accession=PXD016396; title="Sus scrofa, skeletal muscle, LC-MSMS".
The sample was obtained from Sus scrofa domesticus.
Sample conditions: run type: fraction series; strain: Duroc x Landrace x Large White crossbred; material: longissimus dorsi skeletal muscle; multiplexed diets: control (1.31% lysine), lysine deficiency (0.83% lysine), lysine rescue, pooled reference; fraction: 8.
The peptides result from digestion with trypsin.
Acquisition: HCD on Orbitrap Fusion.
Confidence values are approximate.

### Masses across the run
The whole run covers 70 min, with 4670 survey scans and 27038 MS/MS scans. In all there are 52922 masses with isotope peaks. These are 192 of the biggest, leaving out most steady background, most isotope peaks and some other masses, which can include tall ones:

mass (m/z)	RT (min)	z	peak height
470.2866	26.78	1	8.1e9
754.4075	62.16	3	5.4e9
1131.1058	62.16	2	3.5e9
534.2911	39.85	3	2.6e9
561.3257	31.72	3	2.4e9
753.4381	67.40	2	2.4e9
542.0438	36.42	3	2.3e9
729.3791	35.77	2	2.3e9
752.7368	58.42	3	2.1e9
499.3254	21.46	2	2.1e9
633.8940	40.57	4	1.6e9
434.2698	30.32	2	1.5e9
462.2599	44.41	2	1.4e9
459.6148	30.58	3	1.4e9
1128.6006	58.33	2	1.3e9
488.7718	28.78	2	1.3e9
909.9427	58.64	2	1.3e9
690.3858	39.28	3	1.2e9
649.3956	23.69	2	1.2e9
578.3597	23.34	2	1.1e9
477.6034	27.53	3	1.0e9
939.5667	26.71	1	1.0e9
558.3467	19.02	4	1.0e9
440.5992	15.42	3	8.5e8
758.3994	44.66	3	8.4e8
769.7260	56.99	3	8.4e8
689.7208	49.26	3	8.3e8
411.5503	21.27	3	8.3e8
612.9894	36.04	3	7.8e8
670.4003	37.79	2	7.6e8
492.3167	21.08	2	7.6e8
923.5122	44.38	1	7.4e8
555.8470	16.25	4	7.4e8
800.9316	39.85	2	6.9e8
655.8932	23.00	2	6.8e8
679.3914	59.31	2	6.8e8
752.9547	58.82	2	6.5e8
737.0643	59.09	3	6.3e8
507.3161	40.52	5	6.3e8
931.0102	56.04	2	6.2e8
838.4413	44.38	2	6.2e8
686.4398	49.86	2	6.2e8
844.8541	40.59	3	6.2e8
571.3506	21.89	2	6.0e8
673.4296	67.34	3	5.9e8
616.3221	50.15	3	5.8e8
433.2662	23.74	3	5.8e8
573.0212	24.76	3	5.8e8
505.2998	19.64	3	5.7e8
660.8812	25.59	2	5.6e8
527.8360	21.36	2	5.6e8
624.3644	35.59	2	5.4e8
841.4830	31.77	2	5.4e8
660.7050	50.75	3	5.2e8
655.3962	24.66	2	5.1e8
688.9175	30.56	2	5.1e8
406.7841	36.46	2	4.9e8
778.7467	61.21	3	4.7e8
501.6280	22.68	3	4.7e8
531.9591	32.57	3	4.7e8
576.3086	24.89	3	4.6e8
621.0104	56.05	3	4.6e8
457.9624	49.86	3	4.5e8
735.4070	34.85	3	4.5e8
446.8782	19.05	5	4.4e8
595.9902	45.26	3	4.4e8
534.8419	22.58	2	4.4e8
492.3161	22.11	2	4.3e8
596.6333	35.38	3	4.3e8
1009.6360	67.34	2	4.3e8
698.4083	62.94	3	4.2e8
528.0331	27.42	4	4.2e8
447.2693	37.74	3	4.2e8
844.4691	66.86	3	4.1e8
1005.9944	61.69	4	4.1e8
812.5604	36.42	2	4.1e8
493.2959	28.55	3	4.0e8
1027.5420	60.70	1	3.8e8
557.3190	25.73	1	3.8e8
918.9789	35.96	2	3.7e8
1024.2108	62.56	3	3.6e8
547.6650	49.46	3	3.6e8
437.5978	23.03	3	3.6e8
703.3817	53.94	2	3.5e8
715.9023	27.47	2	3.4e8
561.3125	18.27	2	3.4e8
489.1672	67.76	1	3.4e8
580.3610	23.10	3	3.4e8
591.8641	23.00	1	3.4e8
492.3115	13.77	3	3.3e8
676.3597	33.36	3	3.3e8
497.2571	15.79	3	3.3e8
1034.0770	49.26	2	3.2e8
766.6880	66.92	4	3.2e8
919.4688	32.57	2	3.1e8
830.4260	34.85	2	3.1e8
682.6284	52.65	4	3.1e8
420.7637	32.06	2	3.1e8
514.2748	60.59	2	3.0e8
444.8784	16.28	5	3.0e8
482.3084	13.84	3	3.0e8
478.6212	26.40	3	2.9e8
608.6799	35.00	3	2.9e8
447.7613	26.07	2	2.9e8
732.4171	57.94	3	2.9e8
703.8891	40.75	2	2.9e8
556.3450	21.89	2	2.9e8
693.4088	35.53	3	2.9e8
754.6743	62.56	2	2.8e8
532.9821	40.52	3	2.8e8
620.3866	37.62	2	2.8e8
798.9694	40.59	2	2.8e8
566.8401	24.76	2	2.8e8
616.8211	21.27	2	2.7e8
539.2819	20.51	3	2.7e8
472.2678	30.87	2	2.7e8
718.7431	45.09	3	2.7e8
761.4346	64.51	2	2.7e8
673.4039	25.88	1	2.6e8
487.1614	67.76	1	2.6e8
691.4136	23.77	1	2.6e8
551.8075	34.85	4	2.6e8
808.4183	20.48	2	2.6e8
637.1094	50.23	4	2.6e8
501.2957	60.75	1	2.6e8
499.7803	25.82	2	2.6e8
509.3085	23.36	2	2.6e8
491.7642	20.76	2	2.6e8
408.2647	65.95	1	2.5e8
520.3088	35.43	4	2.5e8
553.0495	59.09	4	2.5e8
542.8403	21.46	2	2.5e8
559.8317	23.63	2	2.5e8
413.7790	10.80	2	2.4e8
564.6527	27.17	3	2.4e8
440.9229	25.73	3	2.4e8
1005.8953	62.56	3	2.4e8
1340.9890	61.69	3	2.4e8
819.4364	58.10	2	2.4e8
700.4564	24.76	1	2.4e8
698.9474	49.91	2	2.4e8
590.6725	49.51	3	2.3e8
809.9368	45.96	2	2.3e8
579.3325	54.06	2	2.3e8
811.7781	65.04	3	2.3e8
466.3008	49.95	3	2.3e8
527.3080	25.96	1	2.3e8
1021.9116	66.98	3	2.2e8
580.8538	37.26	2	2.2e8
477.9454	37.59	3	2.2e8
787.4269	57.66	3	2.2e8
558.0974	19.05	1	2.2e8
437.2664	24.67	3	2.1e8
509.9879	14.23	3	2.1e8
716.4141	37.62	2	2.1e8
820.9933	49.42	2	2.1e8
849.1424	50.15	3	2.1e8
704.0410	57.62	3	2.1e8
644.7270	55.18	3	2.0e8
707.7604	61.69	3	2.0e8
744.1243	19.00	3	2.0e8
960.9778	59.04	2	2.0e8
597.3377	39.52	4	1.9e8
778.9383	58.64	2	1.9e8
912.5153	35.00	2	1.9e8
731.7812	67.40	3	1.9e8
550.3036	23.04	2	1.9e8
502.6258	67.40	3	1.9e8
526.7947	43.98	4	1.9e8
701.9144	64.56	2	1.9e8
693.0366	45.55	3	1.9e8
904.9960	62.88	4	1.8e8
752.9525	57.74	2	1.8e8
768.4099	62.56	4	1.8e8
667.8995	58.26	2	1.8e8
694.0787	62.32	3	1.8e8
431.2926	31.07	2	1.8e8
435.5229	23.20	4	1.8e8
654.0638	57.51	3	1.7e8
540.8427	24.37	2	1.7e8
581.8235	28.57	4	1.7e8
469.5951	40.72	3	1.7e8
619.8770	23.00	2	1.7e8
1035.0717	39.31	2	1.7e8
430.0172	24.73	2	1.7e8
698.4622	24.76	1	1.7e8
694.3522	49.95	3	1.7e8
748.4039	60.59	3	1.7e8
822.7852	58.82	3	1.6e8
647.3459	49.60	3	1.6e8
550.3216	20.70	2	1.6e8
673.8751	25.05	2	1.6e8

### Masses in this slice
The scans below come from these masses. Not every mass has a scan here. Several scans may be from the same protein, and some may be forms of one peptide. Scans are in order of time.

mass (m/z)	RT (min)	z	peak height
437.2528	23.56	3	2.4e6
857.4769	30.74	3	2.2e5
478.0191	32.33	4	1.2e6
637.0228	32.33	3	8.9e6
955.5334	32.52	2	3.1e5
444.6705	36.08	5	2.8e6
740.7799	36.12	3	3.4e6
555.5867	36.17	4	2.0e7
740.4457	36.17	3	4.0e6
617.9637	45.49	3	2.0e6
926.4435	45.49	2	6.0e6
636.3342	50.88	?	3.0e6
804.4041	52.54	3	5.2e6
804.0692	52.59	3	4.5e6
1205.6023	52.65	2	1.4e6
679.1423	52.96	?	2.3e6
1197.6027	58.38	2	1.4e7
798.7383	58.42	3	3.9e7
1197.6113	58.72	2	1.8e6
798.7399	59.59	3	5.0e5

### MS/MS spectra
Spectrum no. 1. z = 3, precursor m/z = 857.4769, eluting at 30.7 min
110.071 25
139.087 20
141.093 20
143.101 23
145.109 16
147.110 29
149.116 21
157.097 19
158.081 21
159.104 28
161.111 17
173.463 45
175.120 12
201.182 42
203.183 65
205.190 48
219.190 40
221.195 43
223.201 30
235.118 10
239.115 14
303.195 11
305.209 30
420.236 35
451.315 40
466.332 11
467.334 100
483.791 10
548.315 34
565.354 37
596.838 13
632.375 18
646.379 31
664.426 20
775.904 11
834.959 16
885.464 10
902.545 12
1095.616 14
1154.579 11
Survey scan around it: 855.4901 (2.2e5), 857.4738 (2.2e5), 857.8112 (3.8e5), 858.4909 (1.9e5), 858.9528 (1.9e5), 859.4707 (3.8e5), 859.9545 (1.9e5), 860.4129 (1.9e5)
Candidate: [iTRAQ8plex]-DNK[iTRAQ8plex]EPVVYDTHVNK[iTRAQ8plex]
Estimated probability: 99%
Protein: Titin (A0A480SN35)
Peak identities: 451.315 y1 | 565.354 y2 | 664.426 y3 | 902.545 y5 | 420.236 b1 | 483.791 b3(2+) | 1095.616 b4 | 548.315 b4(2+) | 596.838 b5(2+) | 646.379 b6(2+) | 834.959 b9(2+) | 885.464 b10(2+) | 110.071 imm(H) | 305.209 intact tag

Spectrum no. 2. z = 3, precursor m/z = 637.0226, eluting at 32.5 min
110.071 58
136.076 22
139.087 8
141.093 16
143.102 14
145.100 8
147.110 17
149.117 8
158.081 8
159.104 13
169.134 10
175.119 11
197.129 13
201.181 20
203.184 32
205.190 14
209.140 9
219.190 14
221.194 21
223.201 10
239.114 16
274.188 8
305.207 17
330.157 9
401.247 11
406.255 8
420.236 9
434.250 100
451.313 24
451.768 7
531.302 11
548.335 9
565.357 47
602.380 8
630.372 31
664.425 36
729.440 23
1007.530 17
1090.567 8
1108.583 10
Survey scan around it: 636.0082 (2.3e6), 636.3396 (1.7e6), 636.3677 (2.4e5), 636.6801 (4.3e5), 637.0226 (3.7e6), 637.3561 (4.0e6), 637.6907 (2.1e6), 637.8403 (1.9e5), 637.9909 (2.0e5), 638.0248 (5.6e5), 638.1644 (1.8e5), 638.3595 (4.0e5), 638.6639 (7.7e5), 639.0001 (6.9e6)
Relative to scan 1, this peptide measures about 661.36 Da lighter. The peaks in common include scan 1's y1, y2 and y3. Shifted by that mass: that scan's b4 to 434.250 (b1 here).
Candidate: [iTRAQ8plex]-EPVVYDTHVNK[iTRAQ8plex]
Estimated probability: 99%
Protein: Titin (A0A480SN35)
Peak identities: 451.313 y1 | 565.357 y2 | 664.425 y3 | 401.247 y4(2+) | 451.768 y5(2+) | 434.250 b1 | 531.302 b2 | 630.372 b3 | 729.440 b4 | 1007.530 b6 | 1108.583 b7 | 548.335 y2-NH3 | 1090.567 b7-H2O | 406.255 a1 | 602.380 a3 | 169.134 PV-CO internal | 197.129 PV internal | 239.114 TH internal | 110.071 imm(H) | 136.076 imm(Y)

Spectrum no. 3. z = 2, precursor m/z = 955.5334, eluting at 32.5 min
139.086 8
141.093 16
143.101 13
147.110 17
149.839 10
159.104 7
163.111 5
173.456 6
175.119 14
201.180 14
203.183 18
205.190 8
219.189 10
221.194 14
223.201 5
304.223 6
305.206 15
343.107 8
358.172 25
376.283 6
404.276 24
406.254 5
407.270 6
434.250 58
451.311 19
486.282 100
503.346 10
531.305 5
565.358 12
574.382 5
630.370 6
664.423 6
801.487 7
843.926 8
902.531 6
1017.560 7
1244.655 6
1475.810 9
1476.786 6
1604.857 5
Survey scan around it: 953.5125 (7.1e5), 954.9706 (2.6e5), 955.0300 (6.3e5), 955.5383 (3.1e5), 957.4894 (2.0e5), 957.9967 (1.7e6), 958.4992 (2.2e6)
Candidate: [iTRAQ8plex]-EPVVYDTHVNK[iTRAQ8plex] with an M+1 precursor
Estimated probability: 99%
Protein: Titin (A0A480SN35)
Peak identities: 451.311 y1 | 565.358 y2 | 664.423 y3 | 801.487 y4 | 902.531 y5 | 1017.560 y6 | 1475.810 y10 | 434.250 b1 | 531.305 b2 | 630.370 b3 | 406.254 a1

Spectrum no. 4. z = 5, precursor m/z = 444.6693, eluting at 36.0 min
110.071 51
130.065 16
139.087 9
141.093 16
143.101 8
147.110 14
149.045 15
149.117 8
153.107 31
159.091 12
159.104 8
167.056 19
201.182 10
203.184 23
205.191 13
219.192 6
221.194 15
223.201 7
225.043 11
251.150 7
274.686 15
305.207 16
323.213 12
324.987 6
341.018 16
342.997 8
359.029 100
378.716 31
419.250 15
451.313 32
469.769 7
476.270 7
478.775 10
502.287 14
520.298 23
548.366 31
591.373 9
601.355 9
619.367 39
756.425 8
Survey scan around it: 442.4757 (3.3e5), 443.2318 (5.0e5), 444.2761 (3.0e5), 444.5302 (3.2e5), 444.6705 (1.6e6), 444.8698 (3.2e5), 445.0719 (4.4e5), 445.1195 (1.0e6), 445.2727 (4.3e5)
Candidate: [iTRAQ8plex]-NTVHLSWK[iTRAQ8plex]PPK[iTRAQ8plex]
Estimated probability: 99%
Protein: Titin (A0A480SN35)
Peak identities: 451.313 y1 | 548.366 y2 | 274.686 y2(2+) | 323.213 y3(2+) | 419.250 b1 | 520.298 b2 | 619.367 b3 | 756.425 b4 | 378.716 b4(2+) | 478.775 b6(2+) | 502.287 b2-H2O | 601.355 b3-H2O | 469.769 b6-H2O(2+) | 591.373 a3 | 251.150 HL internal | 110.071 imm(H) | 159.091 imm(W)

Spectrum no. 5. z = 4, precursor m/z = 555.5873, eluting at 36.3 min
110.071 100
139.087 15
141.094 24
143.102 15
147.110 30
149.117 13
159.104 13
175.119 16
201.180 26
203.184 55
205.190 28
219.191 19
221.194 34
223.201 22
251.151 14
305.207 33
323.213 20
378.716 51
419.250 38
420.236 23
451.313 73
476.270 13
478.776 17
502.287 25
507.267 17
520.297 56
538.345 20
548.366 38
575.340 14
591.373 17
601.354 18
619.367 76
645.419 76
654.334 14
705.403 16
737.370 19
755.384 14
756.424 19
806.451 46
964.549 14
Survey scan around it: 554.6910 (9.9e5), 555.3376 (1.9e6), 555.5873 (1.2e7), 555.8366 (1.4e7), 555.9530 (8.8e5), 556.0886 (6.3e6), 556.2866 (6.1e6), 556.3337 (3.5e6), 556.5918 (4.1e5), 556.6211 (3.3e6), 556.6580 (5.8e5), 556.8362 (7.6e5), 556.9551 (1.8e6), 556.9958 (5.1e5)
Same neutral mass as scan 4, in a different charge state and at about the same time. Shared peaks include scan 4's b2, b3, b4, b4(2+), b6(2+), y1, y2 and y3(2+).
Candidate: [iTRAQ8plex]-NTVHLSWK[iTRAQ8plex]PPK[iTRAQ8plex]
Estimated probability: 99%
Protein: Titin (A0A480SN35)
Peak identities: 451.313 y1 | 548.366 y2 | 645.419 y3 | 323.213 y3(2+) | 419.250 b1 | 520.297 b2 | 619.367 b3 | 756.424 b4 | 378.716 b4(2+) | 478.776 b6(2+) | 502.287 b2-H2O | 601.354 b3-H2O | 591.373 a3 | 251.151 HL internal | 110.071 imm(H)

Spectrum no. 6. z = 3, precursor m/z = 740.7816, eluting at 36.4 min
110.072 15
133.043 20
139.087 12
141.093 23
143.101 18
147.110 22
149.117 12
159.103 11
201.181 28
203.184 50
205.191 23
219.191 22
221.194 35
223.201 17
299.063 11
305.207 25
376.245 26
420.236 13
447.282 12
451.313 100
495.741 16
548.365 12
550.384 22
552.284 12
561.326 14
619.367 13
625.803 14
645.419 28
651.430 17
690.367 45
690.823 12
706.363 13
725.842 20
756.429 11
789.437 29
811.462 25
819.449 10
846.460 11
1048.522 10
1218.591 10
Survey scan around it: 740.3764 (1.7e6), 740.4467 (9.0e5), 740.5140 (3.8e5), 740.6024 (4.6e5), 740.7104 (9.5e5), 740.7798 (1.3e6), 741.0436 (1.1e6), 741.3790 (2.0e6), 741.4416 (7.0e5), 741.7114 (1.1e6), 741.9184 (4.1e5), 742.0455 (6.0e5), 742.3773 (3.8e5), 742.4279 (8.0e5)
Candidate: [iTRAQ8plex]-NTVHLSWK[iTRAQ8plex]PPK[iTRAQ8plex] with an M+1 precursor
Estimated probability: 98%
Protein: Titin (A0A480SN35)
Peak identities: 451.313 y1 | 548.365 y2 | 645.419 y3 | 619.367 b3 | 756.429 b4 | 110.072 imm(H)

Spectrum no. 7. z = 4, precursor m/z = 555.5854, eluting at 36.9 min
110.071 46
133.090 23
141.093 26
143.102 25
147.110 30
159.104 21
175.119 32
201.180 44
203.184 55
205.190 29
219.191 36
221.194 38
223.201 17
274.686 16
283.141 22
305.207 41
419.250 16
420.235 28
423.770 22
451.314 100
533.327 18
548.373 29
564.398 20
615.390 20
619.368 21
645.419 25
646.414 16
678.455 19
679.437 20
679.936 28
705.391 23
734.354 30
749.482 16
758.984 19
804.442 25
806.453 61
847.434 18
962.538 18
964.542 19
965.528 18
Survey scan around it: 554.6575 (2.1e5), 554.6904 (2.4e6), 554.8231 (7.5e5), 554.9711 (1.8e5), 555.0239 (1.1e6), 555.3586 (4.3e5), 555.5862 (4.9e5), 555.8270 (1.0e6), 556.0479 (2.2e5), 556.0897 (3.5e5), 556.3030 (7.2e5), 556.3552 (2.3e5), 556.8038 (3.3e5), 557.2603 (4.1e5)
Same neutral mass as scan 4, in a different charge state. Shared peaks include that scan's b1, b3, y1, y2 and y2(2+).
Candidate: [iTRAQ8plex]-NTVHLSWK[iTRAQ8plex]PPK[iTRAQ8plex]
Estimated probability: 95%
Protein: Titin (A0A480SN35)
Peak identities: 451.314 y1 | 548.373 y2 | 274.686 y2(2+) | 645.419 y3 | 419.250 b1 | 619.368 b3 | 110.071 imm(H) | 305.207 intact tag

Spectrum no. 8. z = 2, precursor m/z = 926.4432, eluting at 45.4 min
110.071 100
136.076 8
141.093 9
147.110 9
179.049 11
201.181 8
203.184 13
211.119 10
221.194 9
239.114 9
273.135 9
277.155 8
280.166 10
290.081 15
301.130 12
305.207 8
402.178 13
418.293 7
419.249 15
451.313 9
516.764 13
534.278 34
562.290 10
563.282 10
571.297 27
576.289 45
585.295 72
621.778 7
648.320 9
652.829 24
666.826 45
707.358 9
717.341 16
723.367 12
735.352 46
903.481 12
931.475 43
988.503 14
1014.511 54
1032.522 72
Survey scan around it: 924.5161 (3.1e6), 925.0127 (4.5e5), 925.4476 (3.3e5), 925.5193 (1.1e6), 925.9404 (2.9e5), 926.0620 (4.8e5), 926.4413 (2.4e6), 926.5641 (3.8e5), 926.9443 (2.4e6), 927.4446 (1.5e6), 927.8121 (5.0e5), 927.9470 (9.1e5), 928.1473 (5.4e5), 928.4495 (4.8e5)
Candidate: [iTRAQ8plex]-NDGGSPVTHYIVEC[Carbamidomethyl]
Estimated probability: 99%
Protein: Titin (A0A480SN35)
Peak identities: 179.049 y1 | 419.249 b1 | 534.278 b2 | 648.320 b4 | 735.352 b5 | 931.475 b7 | 1032.522 b8 | 585.295 b9(2+) | 666.826 b10(2+) | 723.367 b11(2+) | 290.081 y2-H2O | 717.341 b5-H2O | 1014.511 b8-H2O | 576.289 b9-H2O(2+) | 707.358 a5 | 903.481 a7 | 211.119 TH-CO internal | 239.114 TH internal | 273.135 HY-CO internal | 277.155 YI internal | 301.130 HY internal | 402.178 THY internal | 110.071 imm(H) | 136.076 imm(Y)

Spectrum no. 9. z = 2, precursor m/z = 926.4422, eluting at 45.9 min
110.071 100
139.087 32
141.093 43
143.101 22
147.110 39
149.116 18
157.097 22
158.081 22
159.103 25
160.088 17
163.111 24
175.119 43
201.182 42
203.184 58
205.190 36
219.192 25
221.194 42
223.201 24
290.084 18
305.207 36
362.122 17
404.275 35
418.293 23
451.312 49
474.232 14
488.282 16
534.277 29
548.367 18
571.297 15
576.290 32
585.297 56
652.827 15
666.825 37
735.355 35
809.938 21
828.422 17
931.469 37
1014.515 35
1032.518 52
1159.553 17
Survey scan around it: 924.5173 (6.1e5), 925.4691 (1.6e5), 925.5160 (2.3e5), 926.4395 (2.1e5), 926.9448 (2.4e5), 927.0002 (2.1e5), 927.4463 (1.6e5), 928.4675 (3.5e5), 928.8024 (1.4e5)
The same precursor as scan 8 and at about the same time. The peaks in common include scan 8's b2, b5, b7, b8, b9(2+) and b10(2+).
Candidate: [iTRAQ8plex]-NDGGSPVTHYIVEC[Carbamidomethyl]
Estimated probability: 50%
Protein: Titin (A0A480SN35), if the peptide is right
Peak identities: 534.277 b2 | 735.355 b5 | 931.469 b7 | 1032.518 b8 | 585.297 b9(2+) | 666.825 b10(2+) | 290.084 y2-H2O | 1014.515 b8-H2O | 576.290 b9-H2O(2+) | 828.422 b13-H2O(2+) | 110.071 imm(H)

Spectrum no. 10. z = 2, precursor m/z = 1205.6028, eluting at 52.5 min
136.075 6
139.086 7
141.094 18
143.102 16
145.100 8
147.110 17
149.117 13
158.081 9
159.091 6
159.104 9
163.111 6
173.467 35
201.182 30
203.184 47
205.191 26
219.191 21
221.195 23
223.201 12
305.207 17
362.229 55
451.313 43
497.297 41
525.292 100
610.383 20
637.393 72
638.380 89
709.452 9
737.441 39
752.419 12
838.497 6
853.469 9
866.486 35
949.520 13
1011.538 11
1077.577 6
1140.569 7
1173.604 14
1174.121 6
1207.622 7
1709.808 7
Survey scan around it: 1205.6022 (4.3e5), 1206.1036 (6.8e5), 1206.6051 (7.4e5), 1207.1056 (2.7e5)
Candidate: [iTRAQ8plex]-GYIVEM[Oxidation]QEEGTTDWK[iTRAQ8plex]
Estimated probability: 99%
Protein: Titin (A0A480SN35)
Peak identities: 451.313 y1 | 637.393 y2 | 752.419 y3 | 853.469 y4 | 1011.538 y6 | 1140.569 y7 | 362.229 b1 | 525.292 b2 | 638.380 b3 | 737.441 b4 | 866.486 b5 | 949.520 b6-CH4SO | 1077.577 b7-CH4SO | 1709.808 b13-CH4SO | 497.297 a2 | 610.383 a3 | 709.452 a4 | 1173.604 precursor-CH4SO(2+) | 136.075 imm(Y) | 159.091 imm(W)

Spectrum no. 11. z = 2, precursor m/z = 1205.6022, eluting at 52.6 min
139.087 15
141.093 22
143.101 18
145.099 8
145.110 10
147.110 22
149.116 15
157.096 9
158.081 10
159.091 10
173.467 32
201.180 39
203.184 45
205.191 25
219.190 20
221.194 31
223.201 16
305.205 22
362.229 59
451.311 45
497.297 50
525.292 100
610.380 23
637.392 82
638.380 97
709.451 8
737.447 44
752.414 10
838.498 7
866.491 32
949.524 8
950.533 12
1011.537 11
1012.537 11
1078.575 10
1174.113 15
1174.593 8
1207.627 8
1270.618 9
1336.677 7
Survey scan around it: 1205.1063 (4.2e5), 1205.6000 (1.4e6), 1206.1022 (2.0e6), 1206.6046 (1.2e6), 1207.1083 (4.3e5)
Same precursor as scan 10 and at about the same time. The peaks in common include scan 10's b2, b3, b4, b5, y1, y2, y3 and y6.
Candidate: [iTRAQ8plex]-GYIVEM[Oxidation]QEEGTTDWK[iTRAQ8plex]
Estimated probability: 99%
Protein: Titin (A0A480SN35)
Peak identities: 451.311 y1 | 637.392 y2 | 752.414 y3 | 1011.537 y6 | 362.229 b1 | 525.292 b2 | 638.380 b3 | 737.447 b4 | 866.491 b5 | 1270.618 b8 | 949.524 b6-CH4SO | 497.297 a2 | 610.380 a3 | 709.451 a4 | 159.091 imm(W) | 1012.537 y6 13C

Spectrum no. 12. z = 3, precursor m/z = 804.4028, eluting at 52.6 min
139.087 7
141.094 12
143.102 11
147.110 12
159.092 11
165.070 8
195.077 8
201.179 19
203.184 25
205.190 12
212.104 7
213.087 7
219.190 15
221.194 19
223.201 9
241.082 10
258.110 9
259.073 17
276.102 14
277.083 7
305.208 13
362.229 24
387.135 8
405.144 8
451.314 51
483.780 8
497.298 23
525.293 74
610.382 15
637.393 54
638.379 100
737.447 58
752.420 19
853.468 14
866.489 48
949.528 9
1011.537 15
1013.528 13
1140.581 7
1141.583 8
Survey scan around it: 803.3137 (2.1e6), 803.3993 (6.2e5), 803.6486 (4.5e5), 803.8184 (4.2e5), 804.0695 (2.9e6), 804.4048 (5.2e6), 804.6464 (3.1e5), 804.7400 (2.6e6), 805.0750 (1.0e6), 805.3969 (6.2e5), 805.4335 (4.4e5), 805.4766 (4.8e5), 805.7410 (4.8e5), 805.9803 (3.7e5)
Candidate: [iTRAQ8plex]-GYIVEM[Oxidation]QEEGTTDWK[iTRAQ8plex] with an M+1 precursor
Estimated probability: 99%
Protein: Titin (A0A480SN35)
Peak identities: 451.314 y1 | 637.393 y2 | 752.420 y3 | 853.468 y4 | 1011.537 y6 | 1140.581 y7 | 362.229 b1 | 525.293 b2 | 638.379 b3 | 737.447 b4 | 866.489 b5 | 1013.528 b6 | 1141.583 b7 | 949.528 b6-CH4SO | 497.298 a2 | 610.382 a3 | 258.110 QE internal | 259.073 EM[Oxidation]-H2O internal | 276.102 M[Oxidation]Q internal | 277.083 EM[Oxidation] internal | 387.135 EM[Oxidation]Q-H2O internal | 405.144 EM[Oxidation]Q internal | 159.092 imm(W)

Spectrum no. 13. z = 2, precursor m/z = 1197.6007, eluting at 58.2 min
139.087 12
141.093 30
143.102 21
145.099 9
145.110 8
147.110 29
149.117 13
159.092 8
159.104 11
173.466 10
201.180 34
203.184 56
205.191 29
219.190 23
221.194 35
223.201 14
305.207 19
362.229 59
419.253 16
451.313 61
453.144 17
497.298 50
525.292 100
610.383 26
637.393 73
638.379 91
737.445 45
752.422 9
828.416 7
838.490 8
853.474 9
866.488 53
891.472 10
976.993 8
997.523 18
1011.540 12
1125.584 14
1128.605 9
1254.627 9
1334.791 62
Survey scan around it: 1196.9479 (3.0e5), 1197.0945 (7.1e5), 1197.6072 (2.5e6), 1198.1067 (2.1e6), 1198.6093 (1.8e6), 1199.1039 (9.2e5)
Compared with scan 11, the neutral mass is about 16.00 Da lighter. Recurring here: that scan's b2, b3, b4, b5, y1, y2, y3 and y6. Shifted by that mass: that scan's b8 to 1254.627.
Candidate: [iTRAQ8plex]-GYIVEMQEEGTTDWK[iTRAQ8plex]
Estimated probability: 99%
Protein: Titin (A0A480SN35)
Peak identities: 451.313 y1 | 637.393 y2 | 752.422 y3 | 853.474 y4 | 1011.540 y6 | 362.229 b1 | 525.292 b2 | 638.379 b3 | 737.445 b4 | 866.488 b5 | 997.523 b6 | 1125.584 b7 | 1254.627 b8 | 497.298 a2 | 610.383 a3 | 838.490 a5 | 159.092 imm(W)

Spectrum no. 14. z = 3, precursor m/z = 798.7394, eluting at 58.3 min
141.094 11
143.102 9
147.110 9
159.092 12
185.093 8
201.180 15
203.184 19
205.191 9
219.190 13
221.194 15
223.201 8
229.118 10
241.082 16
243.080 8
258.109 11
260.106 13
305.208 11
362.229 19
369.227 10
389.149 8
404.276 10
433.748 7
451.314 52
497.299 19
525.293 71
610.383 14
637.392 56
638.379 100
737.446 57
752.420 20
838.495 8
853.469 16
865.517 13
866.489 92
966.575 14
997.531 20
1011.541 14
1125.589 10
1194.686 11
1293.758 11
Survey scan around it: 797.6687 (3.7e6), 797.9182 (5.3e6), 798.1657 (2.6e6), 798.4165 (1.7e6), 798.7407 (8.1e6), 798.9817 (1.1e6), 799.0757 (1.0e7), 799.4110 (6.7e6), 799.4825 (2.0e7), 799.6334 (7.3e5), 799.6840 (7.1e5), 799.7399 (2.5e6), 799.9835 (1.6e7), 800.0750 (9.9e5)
The same neutral mass as scan 13, at another charge and at about the same time. Shared peaks include scan 13's b5, b6, b7, y1, y2, y3, y4 and y6.
Candidate: [iTRAQ8plex]-GYIVEMQEEGTTDWK[iTRAQ8plex]
Estimated probability: 99%
Protein: Titin (A0A480SN35)
Peak identities: 451.314 y1 | 637.392 y2 | 752.420 y3 | 853.469 y4 | 1011.541 y6 | 362.229 b1 | 525.293 b2 | 638.379 b3 | 737.446 b4 | 866.489 b5 | 997.531 b6 | 1125.589 b7 | 497.299 a2 | 610.383 a3 | 838.495 a5 | 229.118 VE internal | 258.109 QE internal | 260.106 MQ internal | 389.149 EMQ internal | 159.092 imm(W)

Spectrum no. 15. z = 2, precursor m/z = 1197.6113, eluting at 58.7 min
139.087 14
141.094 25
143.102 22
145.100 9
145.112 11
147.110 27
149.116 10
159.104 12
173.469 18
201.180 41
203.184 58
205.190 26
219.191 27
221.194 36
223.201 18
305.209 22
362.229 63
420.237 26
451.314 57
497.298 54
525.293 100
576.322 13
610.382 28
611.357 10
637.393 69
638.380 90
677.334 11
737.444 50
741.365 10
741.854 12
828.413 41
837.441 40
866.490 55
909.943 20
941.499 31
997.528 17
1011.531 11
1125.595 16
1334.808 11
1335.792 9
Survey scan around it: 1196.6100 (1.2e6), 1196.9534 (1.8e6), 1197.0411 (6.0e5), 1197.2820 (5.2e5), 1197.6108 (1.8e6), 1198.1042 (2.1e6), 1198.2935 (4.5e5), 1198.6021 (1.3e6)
Same neutral mass as scan 14, in a different charge state and at about the same time. Recurring here: that scan's b3, b4, b5, b6, b7, y1, y2 and y6.
Candidate: [iTRAQ8plex]-GYIVEMQEEGTTDWK[iTRAQ8plex]
Estimated probability: 99%
Protein: Titin (A0A480SN35)
Peak identities: 451.314 y1 | 637.393 y2 | 1011.531 y6 | 362.229 b1 | 525.293 b2 | 638.380 b3 | 737.444 b4 | 866.490 b5 | 997.528 b6 | 1125.595 b7 | 497.298 a2 | 610.382 a3 | 305.209 intact tag

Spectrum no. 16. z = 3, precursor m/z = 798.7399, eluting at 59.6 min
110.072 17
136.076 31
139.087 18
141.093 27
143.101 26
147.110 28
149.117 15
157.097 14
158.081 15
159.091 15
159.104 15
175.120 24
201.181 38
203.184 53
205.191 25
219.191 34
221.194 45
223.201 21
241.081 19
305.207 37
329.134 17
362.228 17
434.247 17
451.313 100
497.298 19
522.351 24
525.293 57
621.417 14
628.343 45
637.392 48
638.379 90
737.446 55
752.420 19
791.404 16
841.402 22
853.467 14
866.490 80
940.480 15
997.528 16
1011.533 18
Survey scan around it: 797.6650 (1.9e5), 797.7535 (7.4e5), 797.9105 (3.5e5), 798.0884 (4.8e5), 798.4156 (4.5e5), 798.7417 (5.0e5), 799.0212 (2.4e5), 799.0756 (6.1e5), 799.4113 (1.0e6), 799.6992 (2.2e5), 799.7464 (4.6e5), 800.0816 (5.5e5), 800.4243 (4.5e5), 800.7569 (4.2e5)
The same precursor as scan 14. Recurring here: scan 14's b4, b5, b6, y1, y2, y3, y4 and y6.
Candidate: [iTRAQ8plex]-GYIVEMQEEGTTDWK[iTRAQ8plex]
Estimated probability: 99%
Protein: Titin (A0A480SN35)
Peak identities: 451.313 y1 | 637.392 y2 | 752.420 y3 | 853.467 y4 | 1011.533 y6 | 362.228 b1 | 525.293 b2 | 638.379 b3 | 737.446 b4 | 866.490 b5 | 997.528 b6 | 497.298 a2 | 136.076 imm(Y) | 159.091 imm(W)

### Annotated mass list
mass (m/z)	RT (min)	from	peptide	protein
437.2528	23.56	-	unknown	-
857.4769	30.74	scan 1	[iTRAQ8plex]-DNK[iTRAQ8plex]EPVVYDTHVNK[iTRAQ8plex]	Titin (A0A480SN35)
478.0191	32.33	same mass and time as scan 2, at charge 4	[iTRAQ8plex]-EPVVYDTHVNK[iTRAQ8plex]	Titin (A0A480SN35)
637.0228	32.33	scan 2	[iTRAQ8plex]-EPVVYDTHVNK[iTRAQ8plex]	Titin (A0A480SN35)
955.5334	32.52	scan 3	[iTRAQ8plex]-EPVVYDTHVNK[iTRAQ8plex] with an M+1 precursor	Titin (A0A480SN35)
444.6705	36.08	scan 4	[iTRAQ8plex]-NTVHLSWK[iTRAQ8plex]PPK[iTRAQ8plex]	Titin (A0A480SN35)
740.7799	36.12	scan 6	[iTRAQ8plex]-NTVHLSWK[iTRAQ8plex]PPK[iTRAQ8plex] with an M+1 precursor	Titin (A0A480SN35)
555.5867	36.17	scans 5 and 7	[iTRAQ8plex]-NTVHLSWK[iTRAQ8plex]PPK[iTRAQ8plex]	Titin (A0A480SN35)
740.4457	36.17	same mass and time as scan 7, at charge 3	[iTRAQ8plex]-NTVHLSWK[iTRAQ8plex]PPK[iTRAQ8plex]	Titin (A0A480SN35)
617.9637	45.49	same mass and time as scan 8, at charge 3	[iTRAQ8plex]-NDGGSPVTHYIVEC[Carbamidomethyl]	Titin (A0A480SN35)
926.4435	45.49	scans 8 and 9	[iTRAQ8plex]-NDGGSPVTHYIVEC[Carbamidomethyl]	Titin (A0A480SN35)
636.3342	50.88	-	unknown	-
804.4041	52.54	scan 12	[iTRAQ8plex]-GYIVEM[Oxidation]QEEGTTDWK[iTRAQ8plex] with an M+1 precursor	Titin (A0A480SN35)
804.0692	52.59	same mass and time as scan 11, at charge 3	[iTRAQ8plex]-GYIVEM[Oxidation]QEEGTTDWK[iTRAQ8plex]	Titin (A0A480SN35)
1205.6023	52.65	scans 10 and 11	[iTRAQ8plex]-GYIVEM[Oxidation]QEEGTTDWK[iTRAQ8plex]	Titin (A0A480SN35)
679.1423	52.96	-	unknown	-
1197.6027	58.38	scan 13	[iTRAQ8plex]-GYIVEMQEEGTTDWK[iTRAQ8plex]	Titin (A0A480SN35)
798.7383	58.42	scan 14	[iTRAQ8plex]-GYIVEMQEEGTTDWK[iTRAQ8plex]	Titin (A0A480SN35)
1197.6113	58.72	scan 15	[iTRAQ8plex]-GYIVEMQEEGTTDWK[iTRAQ8plex]	Titin (A0A480SN35)
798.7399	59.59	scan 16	[iTRAQ8plex]-GYIVEMQEEGTTDWK[iTRAQ8plex]	Titin (A0A480SN35)

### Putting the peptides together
- Scans 1, 2, 3, 4, 5, 6, 7, 8, 10, 11, 12, 13, 14, 15 and 16: 5 peptides of Titin (A0A480SN35). These scans cover residues 10513-10527, 10801-10825 and 10934-10947 of its 28113 residues. Scan 9 may belong here too.